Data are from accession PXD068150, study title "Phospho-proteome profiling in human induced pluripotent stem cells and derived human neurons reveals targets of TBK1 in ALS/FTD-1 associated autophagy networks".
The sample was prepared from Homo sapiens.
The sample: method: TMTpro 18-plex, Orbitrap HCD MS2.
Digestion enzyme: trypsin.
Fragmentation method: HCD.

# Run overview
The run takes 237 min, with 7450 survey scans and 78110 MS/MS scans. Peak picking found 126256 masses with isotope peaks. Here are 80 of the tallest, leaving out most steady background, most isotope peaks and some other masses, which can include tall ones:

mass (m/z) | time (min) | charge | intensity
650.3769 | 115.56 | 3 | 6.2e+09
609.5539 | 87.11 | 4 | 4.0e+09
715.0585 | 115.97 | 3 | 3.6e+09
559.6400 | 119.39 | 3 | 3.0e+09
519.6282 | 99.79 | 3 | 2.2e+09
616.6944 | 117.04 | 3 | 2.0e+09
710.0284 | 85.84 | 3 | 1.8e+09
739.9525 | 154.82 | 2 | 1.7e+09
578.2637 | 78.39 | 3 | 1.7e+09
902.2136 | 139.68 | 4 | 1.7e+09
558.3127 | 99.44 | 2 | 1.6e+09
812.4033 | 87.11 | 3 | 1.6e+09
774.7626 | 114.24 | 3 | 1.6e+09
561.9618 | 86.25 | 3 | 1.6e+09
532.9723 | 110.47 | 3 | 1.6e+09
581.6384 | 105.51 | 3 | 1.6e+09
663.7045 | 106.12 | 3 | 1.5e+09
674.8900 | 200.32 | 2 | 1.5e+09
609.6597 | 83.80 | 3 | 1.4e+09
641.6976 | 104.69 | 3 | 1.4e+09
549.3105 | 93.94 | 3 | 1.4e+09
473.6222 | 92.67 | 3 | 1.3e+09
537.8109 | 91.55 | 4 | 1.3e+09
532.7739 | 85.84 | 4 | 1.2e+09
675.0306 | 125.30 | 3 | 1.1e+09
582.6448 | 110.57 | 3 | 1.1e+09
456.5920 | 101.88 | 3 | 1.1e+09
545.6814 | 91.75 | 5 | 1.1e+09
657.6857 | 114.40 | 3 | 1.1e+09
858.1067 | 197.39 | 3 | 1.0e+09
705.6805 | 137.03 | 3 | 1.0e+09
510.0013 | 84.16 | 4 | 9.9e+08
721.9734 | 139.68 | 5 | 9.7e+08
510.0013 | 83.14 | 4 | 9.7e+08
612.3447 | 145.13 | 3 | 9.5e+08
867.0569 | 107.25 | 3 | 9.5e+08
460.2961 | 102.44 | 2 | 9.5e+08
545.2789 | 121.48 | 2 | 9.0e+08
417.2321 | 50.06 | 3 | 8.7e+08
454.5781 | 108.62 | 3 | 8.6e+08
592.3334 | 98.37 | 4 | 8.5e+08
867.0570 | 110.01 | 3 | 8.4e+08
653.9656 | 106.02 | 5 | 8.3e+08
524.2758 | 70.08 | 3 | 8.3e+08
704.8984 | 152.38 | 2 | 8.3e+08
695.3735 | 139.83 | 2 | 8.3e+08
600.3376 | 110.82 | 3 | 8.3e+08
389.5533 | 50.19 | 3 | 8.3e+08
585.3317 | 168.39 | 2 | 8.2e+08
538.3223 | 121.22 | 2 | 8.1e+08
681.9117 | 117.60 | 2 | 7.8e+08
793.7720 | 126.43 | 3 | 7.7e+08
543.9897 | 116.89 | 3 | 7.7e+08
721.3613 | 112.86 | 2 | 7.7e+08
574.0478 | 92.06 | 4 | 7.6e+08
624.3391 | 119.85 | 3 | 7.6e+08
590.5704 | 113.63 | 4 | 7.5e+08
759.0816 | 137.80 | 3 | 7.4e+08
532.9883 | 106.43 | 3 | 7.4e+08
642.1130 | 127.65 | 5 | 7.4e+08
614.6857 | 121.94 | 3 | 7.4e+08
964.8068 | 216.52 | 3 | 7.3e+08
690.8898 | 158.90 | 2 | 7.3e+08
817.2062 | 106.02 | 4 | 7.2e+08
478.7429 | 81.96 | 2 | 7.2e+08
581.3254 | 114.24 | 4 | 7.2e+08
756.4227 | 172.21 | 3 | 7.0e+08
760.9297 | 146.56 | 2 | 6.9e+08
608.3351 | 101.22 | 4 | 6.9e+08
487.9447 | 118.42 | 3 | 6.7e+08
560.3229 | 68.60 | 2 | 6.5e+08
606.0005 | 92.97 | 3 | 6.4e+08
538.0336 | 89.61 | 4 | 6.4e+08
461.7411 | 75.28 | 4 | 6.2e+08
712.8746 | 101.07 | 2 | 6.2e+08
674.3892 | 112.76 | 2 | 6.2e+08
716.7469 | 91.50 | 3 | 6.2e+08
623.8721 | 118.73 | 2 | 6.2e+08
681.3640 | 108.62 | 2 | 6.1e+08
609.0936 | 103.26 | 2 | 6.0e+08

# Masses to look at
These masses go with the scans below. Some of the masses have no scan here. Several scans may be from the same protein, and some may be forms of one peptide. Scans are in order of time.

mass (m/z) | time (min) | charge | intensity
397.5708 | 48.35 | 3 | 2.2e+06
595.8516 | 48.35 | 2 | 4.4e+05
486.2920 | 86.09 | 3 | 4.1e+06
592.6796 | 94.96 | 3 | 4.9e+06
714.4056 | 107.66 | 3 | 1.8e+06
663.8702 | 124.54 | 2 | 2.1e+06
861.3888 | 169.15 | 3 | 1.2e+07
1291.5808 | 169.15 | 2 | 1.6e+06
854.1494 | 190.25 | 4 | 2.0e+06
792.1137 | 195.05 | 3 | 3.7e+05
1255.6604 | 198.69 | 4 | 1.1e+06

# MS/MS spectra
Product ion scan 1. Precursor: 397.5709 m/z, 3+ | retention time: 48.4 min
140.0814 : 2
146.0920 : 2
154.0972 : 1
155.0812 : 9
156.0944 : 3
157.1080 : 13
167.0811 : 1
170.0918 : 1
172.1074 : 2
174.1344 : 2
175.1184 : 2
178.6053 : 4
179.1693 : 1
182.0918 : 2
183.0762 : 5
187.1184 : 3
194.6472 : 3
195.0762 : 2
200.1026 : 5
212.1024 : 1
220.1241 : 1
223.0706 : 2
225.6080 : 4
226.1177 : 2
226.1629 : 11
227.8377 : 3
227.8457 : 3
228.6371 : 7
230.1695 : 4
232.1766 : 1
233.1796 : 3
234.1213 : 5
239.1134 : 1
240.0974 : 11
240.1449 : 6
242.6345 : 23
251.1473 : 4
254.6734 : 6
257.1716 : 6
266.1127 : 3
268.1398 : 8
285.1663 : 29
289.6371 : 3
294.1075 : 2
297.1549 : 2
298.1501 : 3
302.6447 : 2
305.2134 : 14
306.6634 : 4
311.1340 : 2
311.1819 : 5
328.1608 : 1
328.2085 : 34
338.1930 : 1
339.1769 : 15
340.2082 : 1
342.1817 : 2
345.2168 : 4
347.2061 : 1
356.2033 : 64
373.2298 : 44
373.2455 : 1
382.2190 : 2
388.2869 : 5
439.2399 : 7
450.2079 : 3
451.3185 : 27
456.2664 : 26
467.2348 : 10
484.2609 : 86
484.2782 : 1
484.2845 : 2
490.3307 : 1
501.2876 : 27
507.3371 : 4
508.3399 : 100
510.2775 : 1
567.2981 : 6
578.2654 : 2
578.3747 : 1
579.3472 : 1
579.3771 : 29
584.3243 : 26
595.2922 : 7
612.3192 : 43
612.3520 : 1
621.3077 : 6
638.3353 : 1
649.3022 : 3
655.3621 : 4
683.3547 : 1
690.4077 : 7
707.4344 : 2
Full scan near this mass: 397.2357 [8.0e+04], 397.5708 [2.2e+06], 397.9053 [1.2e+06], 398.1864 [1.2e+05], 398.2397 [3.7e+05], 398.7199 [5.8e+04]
Candidate: RQAQQAGK[TMTpro] (prob. 90%)
Source protein: Enhancer of rudimentary homolog (ERH, P84090)
Identified fragments:
| m/z | ion |
|---|---|
| 451.3185 | y1 |
| 226.1629 | y1^2+ |
| 508.3399 | y2 |
| 254.6734 | y2^2+ |
| 579.3771 | y3 |
| 707.4344 | y4 |
| 285.1663 | b2 |
| 356.2033 | b3 |
| 178.6053 | b3^2+ |
| 484.2609 | b4 |
| 242.6345 | b4^2+ |
| 612.3192 | b5 |
| 306.6634 | b5^2+ |
| 683.3547 | b6 |
| 342.1817 | b6^2+ |
| 490.3307 | y2-H2O |
| 690.4077 | y4-NH3 |
| 268.1398 | b2-NH3 |
| 338.1930 | b3-H2O |
| 339.1769 | b3-NH3 |
| 170.0918 | b3-NH3^2+ |
| 467.2348 | b4-NH3 |
| 234.1213 | b4-NH3^2+ |
| 595.2922 | b5-NH3 |
| 298.1501 | b5-NH3^2+ |
| 257.1716 | a2 |
| 328.2085 | a3 |
| 456.2664 | a4 |
| 584.3243 | a5 |
| 655.3621 | a6 |
| 172.1074 | internal QA-CO |
| 200.1026 | internal QA |
| 328.1608 | internal QAQ |
| 305.2134 | tag ion |

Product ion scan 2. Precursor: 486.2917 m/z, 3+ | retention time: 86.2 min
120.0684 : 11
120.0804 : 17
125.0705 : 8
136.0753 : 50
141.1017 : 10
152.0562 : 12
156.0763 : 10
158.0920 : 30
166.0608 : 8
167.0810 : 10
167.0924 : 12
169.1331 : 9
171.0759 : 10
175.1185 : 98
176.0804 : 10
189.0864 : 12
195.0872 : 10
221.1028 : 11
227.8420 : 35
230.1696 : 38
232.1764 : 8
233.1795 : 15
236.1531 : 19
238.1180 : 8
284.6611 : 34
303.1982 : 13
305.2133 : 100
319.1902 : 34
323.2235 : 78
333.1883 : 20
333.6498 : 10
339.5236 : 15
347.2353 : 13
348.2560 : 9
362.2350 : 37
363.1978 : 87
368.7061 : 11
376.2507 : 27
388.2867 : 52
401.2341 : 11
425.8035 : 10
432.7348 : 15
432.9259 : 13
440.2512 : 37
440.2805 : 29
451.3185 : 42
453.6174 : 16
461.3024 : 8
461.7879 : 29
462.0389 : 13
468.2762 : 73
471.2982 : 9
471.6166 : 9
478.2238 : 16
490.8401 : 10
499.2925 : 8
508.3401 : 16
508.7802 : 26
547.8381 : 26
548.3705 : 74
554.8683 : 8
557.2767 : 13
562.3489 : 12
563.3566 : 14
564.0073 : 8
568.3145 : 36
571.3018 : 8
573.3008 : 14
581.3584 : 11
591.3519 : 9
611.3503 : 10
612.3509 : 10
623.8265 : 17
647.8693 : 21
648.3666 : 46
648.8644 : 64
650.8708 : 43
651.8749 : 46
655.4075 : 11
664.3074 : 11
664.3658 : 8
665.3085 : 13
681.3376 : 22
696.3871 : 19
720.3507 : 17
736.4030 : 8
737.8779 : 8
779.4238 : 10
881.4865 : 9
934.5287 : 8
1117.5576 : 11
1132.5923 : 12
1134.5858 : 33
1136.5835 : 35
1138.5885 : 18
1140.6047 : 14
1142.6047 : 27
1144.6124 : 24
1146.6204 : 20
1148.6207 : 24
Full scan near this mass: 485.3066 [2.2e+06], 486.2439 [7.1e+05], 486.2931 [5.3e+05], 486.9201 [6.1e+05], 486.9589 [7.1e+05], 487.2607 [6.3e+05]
Candidate: [TMTpro]-K[TMTpro]LEDSTR (prob. 90%)
Source protein: Desmoplakin (DSP, P15924)
Identified fragments:
| m/z | ion |
|---|---|
| 175.1185 | y1 |
| 363.1978 | y3 |
| 478.2238 | y4 |
| 720.3507 | y6 |
| 425.8035 | b2^2+ |
| 547.8381 | b4^2+ |
| 591.3519 | b5^2+ |
| 158.0920 | y1-NH3 |
| 305.2133 | tag ion |

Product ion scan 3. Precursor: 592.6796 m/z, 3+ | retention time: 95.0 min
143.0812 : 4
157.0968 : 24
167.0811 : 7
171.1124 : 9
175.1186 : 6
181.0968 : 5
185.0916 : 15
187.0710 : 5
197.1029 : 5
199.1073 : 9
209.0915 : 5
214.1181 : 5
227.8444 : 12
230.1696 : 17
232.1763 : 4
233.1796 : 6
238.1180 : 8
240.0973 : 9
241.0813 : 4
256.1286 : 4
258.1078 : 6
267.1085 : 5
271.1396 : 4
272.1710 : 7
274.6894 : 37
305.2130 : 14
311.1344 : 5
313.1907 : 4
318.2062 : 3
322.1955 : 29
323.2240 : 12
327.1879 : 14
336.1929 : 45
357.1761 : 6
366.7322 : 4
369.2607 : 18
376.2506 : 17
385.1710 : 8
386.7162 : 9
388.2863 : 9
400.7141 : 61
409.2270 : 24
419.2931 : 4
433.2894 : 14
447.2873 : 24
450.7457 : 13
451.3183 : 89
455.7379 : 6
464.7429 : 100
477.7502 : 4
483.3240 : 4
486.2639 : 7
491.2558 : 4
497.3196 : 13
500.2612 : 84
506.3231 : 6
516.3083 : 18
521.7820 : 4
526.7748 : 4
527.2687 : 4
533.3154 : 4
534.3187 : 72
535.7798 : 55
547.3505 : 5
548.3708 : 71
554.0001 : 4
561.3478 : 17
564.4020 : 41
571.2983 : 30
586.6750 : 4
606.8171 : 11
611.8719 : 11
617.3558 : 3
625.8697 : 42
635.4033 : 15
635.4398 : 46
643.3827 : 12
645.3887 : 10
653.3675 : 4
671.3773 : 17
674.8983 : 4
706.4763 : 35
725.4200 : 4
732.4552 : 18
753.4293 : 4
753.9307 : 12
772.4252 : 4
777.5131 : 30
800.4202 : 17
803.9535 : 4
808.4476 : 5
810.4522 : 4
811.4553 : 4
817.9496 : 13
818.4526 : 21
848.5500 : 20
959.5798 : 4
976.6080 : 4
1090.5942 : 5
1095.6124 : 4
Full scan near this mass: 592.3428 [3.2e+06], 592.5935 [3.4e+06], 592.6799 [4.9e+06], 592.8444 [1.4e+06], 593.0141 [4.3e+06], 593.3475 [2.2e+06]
Candidate: [TMTpro]-AASHEQAAAALK[TMTpro] (prob. 99%)
Source protein: Disks large homolog 1 (DLG1, Q12959)
Identified fragments:
| m/z | ion |
|---|---|
| 451.3183 | y1 |
| 564.4020 | y2 |
| 635.4398 | y3 |
| 706.4763 | y4 |
| 777.5131 | y5 |
| 848.5500 | y6 |
| 976.6080 | y7 |
| 376.2506 | b1 |
| 447.2873 | b2 |
| 534.3187 | b3 |
| 671.3773 | b4 |
| 336.1929 | b4^2+ |
| 800.4202 | b5 |
| 400.7141 | b5^2+ |
| 464.7429 | b6^2+ |
| 500.2612 | b7^2+ |
| 535.7798 | b8^2+ |
| 571.2983 | b9^2+ |
| 606.8171 | b10^2+ |
| 959.5798 | y7-NH3 |
| 516.3083 | b3-H2O |
| 653.3675 | b4-H2O |
| 327.1879 | b4-H2O^2+ |
| 455.7379 | b6-H2O^2+ |
| 491.2558 | b7-H2O^2+ |
| 526.7748 | b8-H2O^2+ |
| 527.2687 | b8-NH3^2+ |
| 419.2931 | a2 |
| 506.3231 | a3 |
| 643.3827 | a4 |
| 772.4252 | a5 |
| 586.6750 | p-H2O^3+ |
| 143.0812 | internal AA |
| 214.1181 | internal AAA |
| 240.0973 | internal EQ-H2O |
| 258.1078 | internal EQ |
| 267.1085 | internal HE |
| 271.1396 | internal QAA |
| 305.2130 | tag ion |

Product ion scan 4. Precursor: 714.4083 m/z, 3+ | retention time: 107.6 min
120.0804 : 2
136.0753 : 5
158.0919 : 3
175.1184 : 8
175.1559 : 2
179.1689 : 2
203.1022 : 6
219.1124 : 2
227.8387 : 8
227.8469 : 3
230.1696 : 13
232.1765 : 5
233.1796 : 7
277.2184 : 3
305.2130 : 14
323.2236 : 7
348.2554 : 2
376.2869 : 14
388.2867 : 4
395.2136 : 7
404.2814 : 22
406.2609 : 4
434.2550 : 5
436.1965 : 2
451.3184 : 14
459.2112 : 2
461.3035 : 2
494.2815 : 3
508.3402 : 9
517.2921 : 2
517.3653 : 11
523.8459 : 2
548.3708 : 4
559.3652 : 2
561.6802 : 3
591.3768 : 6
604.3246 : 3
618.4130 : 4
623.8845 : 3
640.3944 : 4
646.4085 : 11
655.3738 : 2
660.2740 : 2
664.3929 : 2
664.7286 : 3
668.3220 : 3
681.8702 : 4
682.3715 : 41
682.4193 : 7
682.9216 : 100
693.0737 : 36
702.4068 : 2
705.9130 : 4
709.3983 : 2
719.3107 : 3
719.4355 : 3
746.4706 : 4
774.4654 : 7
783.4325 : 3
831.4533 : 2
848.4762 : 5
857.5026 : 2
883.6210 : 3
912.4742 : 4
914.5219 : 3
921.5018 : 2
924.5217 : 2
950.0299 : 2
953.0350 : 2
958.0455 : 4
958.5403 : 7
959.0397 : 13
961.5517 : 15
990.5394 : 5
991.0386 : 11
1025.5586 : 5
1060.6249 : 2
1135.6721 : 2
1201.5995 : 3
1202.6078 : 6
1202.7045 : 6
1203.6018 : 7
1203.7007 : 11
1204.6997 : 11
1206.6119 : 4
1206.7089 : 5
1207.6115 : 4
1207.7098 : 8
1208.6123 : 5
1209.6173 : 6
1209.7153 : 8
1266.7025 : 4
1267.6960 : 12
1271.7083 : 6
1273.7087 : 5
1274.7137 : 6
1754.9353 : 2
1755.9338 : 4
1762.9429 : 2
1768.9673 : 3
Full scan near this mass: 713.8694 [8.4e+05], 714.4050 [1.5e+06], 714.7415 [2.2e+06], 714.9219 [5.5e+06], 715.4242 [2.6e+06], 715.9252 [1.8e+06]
Candidate: [TMTpro]-EM[Oxidation]SVQEAYK[TMTpro]K[TMTpro] (prob. 85%)
Source protein: Desmoplakin (DSP, P15924)
Identified fragments:
| m/z | ion |
|---|---|
| 451.3184 | y1 |
| 883.6210 | y2 |
| 523.8459 | y3^2+ |
| 559.3652 | y4^2+ |
| 623.8845 | y5^2+ |
| 434.2550 | b1 |
| 668.3220 | b3 |
| 517.2921 | b2-CH4SO |
| 604.3246 | b3-CH4SO |
| 831.4533 | b5-CH4SO |
| 406.2609 | a1 |
| 693.0737 | p-CH4SO^3+ |
| 136.0753 | immonium Y |
| 305.2130 | tag ion |

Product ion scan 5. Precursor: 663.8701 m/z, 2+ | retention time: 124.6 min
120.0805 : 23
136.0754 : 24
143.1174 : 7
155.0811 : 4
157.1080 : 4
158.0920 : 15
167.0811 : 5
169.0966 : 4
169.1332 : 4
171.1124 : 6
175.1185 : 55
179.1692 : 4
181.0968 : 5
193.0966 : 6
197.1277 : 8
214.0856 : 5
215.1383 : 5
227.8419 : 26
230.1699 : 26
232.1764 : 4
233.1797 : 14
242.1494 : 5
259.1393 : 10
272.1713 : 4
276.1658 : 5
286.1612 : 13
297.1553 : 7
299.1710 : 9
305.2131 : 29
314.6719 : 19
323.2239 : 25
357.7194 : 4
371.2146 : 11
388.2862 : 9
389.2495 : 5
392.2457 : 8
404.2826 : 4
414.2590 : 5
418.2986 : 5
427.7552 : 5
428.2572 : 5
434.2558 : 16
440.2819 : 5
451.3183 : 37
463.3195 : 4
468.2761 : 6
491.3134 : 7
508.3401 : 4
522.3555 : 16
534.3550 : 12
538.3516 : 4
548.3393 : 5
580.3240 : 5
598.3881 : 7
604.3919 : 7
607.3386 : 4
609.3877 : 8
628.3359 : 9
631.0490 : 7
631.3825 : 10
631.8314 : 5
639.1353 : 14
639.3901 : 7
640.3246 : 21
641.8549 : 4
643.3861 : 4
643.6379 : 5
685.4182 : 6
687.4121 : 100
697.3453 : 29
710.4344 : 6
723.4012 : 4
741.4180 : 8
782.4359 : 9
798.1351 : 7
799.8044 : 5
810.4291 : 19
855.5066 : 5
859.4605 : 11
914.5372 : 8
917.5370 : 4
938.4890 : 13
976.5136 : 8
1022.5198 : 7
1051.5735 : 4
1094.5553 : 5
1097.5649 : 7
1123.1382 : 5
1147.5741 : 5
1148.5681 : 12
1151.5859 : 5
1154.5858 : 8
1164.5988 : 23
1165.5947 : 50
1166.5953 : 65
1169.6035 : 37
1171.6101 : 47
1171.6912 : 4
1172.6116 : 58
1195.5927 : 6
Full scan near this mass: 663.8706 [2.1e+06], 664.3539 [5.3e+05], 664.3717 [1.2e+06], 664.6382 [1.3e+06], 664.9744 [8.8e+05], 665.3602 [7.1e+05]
Candidate: [TMTpro]-YGDGIQLTR (prob. 99%)
Source protein: Desmoplakin (DSP, P15924)
Identified fragments:
| m/z | ion |
|---|---|
| 175.1185 | y1 |
| 276.1658 | y2 |
| 389.2495 | y3 |
| 687.4121 | y6 |
| 859.4605 | y8 |
| 468.2761 | b1 |
| 640.3246 | b3 |
| 697.3453 | b4 |
| 810.4291 | b5 |
| 938.4890 | b6 |
| 1051.5735 | b7 |
| 157.1080 | y1-H2O |
| 158.0920 | y1-NH3 |
| 259.1393 | y2-NH3 |
| 440.2819 | a1 |
| 782.4359 | a5 |
| 299.1710 | internal GIQ |
| 136.0754 | immonium Y |
| 305.2131 | tag ion |
Likely co-fragmented peptide: [TMTpro]-EHGLIFM[Oxidation]ETSAK[TMTpro] (3+, m/z 663.03): y1 451.3183, y2 522.3555, y3 609.3877, b3 628.3359, y4 710.4344, b4 741.4180

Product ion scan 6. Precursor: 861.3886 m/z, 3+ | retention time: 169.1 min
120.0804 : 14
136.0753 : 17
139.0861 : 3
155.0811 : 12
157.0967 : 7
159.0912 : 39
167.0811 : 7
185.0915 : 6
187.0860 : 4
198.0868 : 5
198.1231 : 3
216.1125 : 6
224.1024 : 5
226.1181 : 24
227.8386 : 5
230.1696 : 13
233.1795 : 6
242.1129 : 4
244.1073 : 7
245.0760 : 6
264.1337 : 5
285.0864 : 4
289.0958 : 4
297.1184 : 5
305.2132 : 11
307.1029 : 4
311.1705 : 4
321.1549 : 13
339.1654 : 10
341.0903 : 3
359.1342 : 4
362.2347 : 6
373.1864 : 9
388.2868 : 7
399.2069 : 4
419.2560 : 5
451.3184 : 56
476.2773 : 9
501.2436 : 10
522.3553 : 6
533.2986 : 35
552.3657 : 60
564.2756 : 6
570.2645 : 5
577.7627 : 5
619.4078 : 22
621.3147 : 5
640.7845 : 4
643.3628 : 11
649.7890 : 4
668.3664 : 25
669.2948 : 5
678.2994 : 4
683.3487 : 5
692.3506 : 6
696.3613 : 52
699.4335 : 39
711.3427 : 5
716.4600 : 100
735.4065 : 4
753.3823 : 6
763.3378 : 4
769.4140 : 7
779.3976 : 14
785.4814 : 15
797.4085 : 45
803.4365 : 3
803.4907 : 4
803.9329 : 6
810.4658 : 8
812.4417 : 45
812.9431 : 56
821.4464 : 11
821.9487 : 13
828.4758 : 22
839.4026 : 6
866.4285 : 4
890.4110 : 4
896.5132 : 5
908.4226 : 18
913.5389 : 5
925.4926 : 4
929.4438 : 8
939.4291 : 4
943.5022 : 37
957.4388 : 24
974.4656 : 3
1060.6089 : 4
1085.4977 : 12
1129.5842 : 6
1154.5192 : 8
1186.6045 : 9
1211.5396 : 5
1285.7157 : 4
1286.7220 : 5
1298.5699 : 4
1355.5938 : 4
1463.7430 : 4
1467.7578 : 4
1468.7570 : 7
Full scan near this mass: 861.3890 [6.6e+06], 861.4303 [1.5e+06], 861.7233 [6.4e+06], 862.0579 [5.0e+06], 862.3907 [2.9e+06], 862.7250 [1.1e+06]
Candidate: [TMTpro]-GGGGYTC[Carbamidomethyl]QS[Phospho]GSGWDEFTK[TMTpro] (prob. 95%) / [TMTpro]-GGGGYTC[Carbamidomethyl]QSGS[Phospho]GWDEFTK[TMTpro] (prob. 5%)
The fragments leave the site open.
Source protein: Desmoplakin (DSP, P15924)
Identified fragments under the best match:
| m/z | ion |
|---|---|
| 451.3184 | y1 |
| 552.3657 | y2 |
| 699.4335 | y3 |
| 828.4758 | y4 |
| 943.5022 | y5 |
| 1129.5842 | y6 |
| 1186.6045 | y7 |
| 362.2347 | b1 |
| 419.2560 | b2 |
| 476.2773 | b3 |
| 533.2986 | b4 |
| 696.3613 | b5 |
| 797.4085 | b6 |
| 957.4388 | b7 |
| 1085.4977 | b8 |
| 810.4658 | y4-H2O |
| 925.4926 | y5-H2O |
| 779.3976 | b6-H2O |
| 939.4291 | b7-H2O |
| 1154.5192 | b9-H3PO4 |
| 1211.5396 | b10-H3PO4 |
| 1298.5699 | b11-H3PO4 |
| 1355.5938 | b12-H3PO4 |
| 668.3664 | a5 |
| 769.4140 | a6 |
| 929.4438 | a7 |
| 216.1125 | internal GW-CO |
| 244.1073 | internal GW |
| 245.0760 | internal DE |
| 289.0958 | internal C[Carbamidomethyl]Q |
| 359.1342 | internal GWD |
| 120.0804 | immonium F |
| 136.0753 | immonium Y |
| 159.0912 | immonium W |
| 305.2132 | tag ion |

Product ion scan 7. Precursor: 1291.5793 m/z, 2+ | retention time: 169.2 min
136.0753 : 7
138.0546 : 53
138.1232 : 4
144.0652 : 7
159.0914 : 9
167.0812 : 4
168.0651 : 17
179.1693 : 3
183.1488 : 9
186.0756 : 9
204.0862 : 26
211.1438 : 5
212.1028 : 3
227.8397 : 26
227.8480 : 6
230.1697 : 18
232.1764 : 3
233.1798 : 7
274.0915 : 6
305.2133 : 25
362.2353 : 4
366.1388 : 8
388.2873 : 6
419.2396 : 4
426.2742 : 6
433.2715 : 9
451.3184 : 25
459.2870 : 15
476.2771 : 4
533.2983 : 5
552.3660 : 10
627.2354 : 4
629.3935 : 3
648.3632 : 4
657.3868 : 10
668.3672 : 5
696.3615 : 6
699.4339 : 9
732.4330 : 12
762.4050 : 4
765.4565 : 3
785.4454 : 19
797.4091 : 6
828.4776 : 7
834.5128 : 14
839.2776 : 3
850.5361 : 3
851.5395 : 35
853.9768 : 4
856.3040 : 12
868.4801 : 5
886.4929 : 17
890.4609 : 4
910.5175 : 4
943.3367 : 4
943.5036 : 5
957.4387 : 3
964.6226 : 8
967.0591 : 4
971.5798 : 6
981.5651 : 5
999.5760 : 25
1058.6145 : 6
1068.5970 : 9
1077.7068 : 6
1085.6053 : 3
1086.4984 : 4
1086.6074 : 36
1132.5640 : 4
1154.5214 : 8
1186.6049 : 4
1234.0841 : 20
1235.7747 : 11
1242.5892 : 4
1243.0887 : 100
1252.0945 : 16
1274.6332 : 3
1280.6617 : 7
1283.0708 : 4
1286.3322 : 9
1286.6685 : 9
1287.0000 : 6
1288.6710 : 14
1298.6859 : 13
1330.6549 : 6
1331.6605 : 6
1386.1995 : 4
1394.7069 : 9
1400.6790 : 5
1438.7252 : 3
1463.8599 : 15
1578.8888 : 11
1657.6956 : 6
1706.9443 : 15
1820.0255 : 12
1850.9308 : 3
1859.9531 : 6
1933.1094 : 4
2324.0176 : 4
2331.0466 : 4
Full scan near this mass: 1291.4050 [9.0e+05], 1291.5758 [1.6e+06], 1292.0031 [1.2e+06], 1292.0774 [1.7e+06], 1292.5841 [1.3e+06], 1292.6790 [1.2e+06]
The same neutral mass as scan 6, at another charge and at about the same time. The peaks in common include that scan's b6, b7, y1, y2, y3, y4, y5 and y7.
Candidate: [TMTpro]-GGGGYTC[Carbamidomethyl]QS[Phospho]GSGWDEFTK[TMTpro] (prob. 90%)
Source protein: Desmoplakin (DSP, P15924)
Identified fragments:
| m/z | ion |
|---|---|
| 451.3184 | y1 |
| 552.3660 | y2 |
| 699.4339 | y3 |
| 828.4776 | y4 |
| 943.5036 | y5 |
| 1186.6049 | y7 |
| 1330.6549 | y9 |
| 362.2353 | b1 |
| 476.2771 | b3 |
| 533.2983 | b4 |
| 696.3615 | b5 |
| 797.4091 | b6 |
| 957.4387 | b7 |
| 1154.5214 | b9-H3PO4 |
| 668.3672 | a5 |
| 1242.5892 | p-H3PO4^2+ |
| 1283.0708 | p-NH3^2+ |
| 136.0753 | immonium Y |
| 159.0914 | immonium W |
| 305.2133 | tag ion |
| 1331.6605 | y9 13C |

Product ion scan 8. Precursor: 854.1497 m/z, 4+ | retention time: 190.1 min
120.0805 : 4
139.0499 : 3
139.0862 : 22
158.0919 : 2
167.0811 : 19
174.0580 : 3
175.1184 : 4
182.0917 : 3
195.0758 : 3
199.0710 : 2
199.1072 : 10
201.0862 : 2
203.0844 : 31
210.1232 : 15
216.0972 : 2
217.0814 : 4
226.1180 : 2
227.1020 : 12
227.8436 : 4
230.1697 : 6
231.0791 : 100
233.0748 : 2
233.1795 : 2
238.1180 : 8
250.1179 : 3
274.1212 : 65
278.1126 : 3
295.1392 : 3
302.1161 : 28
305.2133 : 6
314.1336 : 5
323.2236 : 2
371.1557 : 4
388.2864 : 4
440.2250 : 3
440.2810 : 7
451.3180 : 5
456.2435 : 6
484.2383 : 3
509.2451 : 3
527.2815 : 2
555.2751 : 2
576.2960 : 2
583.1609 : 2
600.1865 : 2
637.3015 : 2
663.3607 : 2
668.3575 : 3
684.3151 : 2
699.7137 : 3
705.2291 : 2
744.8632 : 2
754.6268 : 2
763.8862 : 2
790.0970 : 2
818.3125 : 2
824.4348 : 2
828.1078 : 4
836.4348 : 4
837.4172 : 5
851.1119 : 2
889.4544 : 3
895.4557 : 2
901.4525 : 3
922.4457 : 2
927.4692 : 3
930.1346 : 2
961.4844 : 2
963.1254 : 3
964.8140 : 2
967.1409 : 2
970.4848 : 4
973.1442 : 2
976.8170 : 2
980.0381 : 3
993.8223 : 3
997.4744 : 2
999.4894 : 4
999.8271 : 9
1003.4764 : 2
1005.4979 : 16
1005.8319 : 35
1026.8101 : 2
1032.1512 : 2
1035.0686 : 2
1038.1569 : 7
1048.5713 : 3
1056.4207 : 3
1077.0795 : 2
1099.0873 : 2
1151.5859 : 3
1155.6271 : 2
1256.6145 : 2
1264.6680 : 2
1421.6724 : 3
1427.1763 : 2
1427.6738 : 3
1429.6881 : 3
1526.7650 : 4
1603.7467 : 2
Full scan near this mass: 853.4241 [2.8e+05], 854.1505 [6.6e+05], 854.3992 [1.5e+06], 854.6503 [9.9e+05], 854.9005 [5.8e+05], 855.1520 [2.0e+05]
Candidate: unidentified

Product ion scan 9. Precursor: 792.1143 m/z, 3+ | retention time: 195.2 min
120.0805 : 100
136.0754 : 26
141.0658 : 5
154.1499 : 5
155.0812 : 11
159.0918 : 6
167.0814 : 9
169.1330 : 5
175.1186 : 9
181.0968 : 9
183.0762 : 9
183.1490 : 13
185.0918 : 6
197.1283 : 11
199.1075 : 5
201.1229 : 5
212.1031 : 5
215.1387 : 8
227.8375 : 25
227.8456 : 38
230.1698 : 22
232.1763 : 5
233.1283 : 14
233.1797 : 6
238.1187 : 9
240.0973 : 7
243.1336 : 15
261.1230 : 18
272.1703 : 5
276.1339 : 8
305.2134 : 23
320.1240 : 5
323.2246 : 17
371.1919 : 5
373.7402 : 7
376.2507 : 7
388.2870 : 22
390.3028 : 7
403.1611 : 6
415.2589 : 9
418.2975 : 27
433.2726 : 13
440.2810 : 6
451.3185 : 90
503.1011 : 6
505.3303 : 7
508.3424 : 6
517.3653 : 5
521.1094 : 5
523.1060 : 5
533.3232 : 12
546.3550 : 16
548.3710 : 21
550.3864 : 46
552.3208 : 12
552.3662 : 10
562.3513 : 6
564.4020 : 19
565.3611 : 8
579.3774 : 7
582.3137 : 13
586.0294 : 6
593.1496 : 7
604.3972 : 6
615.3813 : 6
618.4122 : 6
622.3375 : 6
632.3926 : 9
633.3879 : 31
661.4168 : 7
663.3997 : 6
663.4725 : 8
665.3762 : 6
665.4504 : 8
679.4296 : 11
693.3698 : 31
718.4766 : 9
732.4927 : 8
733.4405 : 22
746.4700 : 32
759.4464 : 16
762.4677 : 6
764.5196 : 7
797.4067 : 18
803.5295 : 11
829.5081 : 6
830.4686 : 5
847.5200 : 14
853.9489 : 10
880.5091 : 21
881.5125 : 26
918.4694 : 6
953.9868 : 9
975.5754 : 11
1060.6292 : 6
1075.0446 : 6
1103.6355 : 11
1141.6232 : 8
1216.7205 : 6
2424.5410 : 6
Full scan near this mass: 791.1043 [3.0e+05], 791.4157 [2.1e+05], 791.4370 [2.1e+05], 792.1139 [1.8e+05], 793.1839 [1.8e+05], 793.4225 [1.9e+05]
Candidate: [TMTpro]-ITNLTQQLEQAS[Phospho]IVK[TMTpro] (prob. 99%)
Source protein: Desmoplakin (DSP, P15924)
Identified fragments:
| m/z | ion |
|---|---|
| 451.3185 | y1 |
| 550.3864 | y2 |
| 663.4725 | y3 |
| 830.4686 | y4 |
| 418.2975 | b1 |
| 633.3879 | b3 |
| 746.4700 | b4 |
| 847.5200 | b5 |
| 975.5754 | b6 |
| 1103.6355 | b7 |
| 1216.7205 | b8 |
| 732.4927 | y4-H3PO4 |
| 803.5295 | y5-H3PO4 |
| 1060.6292 | y7-H3PO4 |
| 615.3813 | b3-H2O |
| 829.5081 | b5-H2O |
| 390.3028 | a1 |
| 718.4766 | a4 |
| 759.4464 | p-H3PO4^3+ |
| 371.1919 | internal QLE |
| 305.2134 | tag ion |

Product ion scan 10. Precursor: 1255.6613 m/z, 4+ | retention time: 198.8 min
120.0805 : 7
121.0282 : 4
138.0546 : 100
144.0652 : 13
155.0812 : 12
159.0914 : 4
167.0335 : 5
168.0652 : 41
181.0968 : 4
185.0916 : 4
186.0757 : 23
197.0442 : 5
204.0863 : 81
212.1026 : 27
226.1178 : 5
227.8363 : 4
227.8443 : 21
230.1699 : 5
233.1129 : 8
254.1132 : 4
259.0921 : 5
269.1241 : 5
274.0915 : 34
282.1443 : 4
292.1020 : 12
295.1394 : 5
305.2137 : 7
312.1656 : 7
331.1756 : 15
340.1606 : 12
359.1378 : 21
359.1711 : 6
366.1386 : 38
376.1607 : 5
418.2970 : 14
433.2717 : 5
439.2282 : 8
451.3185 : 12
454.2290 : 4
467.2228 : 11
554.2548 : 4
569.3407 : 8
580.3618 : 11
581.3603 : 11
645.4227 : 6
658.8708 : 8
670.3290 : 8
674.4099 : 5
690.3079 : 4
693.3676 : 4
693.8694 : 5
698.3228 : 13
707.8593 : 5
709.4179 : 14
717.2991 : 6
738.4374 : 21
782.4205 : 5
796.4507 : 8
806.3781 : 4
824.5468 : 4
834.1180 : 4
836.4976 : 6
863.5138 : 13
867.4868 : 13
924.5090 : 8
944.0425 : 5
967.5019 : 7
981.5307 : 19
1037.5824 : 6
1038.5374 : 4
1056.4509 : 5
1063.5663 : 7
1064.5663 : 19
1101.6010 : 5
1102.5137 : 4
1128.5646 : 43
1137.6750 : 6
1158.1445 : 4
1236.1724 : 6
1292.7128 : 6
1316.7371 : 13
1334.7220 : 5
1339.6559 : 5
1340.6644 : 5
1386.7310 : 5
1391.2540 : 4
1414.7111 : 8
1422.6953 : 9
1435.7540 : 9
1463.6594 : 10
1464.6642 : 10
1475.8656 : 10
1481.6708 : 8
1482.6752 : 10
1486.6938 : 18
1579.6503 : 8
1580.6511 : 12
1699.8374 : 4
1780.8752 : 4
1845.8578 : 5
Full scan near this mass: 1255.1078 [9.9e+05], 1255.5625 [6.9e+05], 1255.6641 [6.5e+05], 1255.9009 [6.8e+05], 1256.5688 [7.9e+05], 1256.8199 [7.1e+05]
Candidate: [TMTpro]-SK[TMTpro]PSEPIQPVNTWEISSLPSSTVTSETLPSSLS[Phospho]PSVEK[TMTpro] at M+1 (prob. 75%) / [TMTpro]-SK[TMTpro]PSEPIQPVNTWEISSLPSSTVTSETLPSS[Phospho]LSPSVEK[TMTpro] at M+1 (prob. 5%)
The fragments leave the site open.
Source protein: Disks large homolog 1 (DLG1, Q12959)
Identified fragments under the best match:
| m/z | ion |
|---|---|
| 451.3185 | y1 |
| 580.3618 | y2 |
| 863.5138 | y5 |
| 1414.7111 | y10 |
| 707.8593 | y10^2+ |
| 824.5468 | b2 |
| 1137.6750 | b5 |
| 569.3407 | b5^2+ |
| 674.4099 | b7^2+ |
| 1475.8656 | b8 |
| 738.4374 | b8^2+ |
| 836.4976 | b10^2+ |
| 944.0425 | b12^2+ |
| 1101.6010 | b14^2+ |
| 1158.1445 | b15^2+ |
| 1316.7371 | y10-H3PO4 |
| 658.8708 | y10-H3PO4^2+ |
| 1236.1724 | b17-H2O^2+ |
| 1292.7128 | b18-H2O^2+ |
| 159.0914 | immonium W |
| 305.2137 | tag ion |
| 581.3603 | y2 13C |

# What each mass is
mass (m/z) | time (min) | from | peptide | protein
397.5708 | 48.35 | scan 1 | RQAQQAGK[TMTpro] | ERH
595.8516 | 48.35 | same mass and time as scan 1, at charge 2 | RQAQQAGK[TMTpro] | ERH
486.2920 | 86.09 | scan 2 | [TMTpro]-K[TMTpro]LEDSTR | DSP
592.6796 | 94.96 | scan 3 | [TMTpro]-AASHEQAAAALK[TMTpro] | DLG1
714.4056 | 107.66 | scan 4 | [TMTpro]-EM[Oxidation]SVQEAYK[TMTpro]K[TMTpro] | DSP
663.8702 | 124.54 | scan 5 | [TMTpro]-YGDGIQLTR | DSP
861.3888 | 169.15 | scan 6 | [TMTpro]-GGGGYTC[Carbamidomethyl]QS[Phospho]GSGWDEFTK[TMTpro] (site uncertain) | DSP
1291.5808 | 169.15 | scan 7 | [TMTpro]-GGGGYTC[Carbamidomethyl]QS[Phospho]GSGWDEFTK[TMTpro] | DSP
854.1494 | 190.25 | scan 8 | unassigned | -
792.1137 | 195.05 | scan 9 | [TMTpro]-ITNLTQQLEQAS[Phospho]IVK[TMTpro] | DSP
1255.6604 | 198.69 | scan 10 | [TMTpro]-SK[TMTpro]PSEPIQPVNTWEISSLPSSTVTSETLPSSLS[Phospho]PSVEK[TMTpro] at M+1 (site uncertain) | DLG1

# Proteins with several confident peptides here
- Scans 2, 4, 5, 6, 7 and 9: 5 peptides of Desmoplakin (DSP, P15924). These scans cover residues 95-103, 168-185, 1612-1626, 1916-1922 and 2476-2485 of its 2871 residues.
- Scans 3 and 10: 2 peptides of Disks large homolog 1 (DLG1, Q12959). These scans cover residues 70-107 and 522-533 of its 904 residues.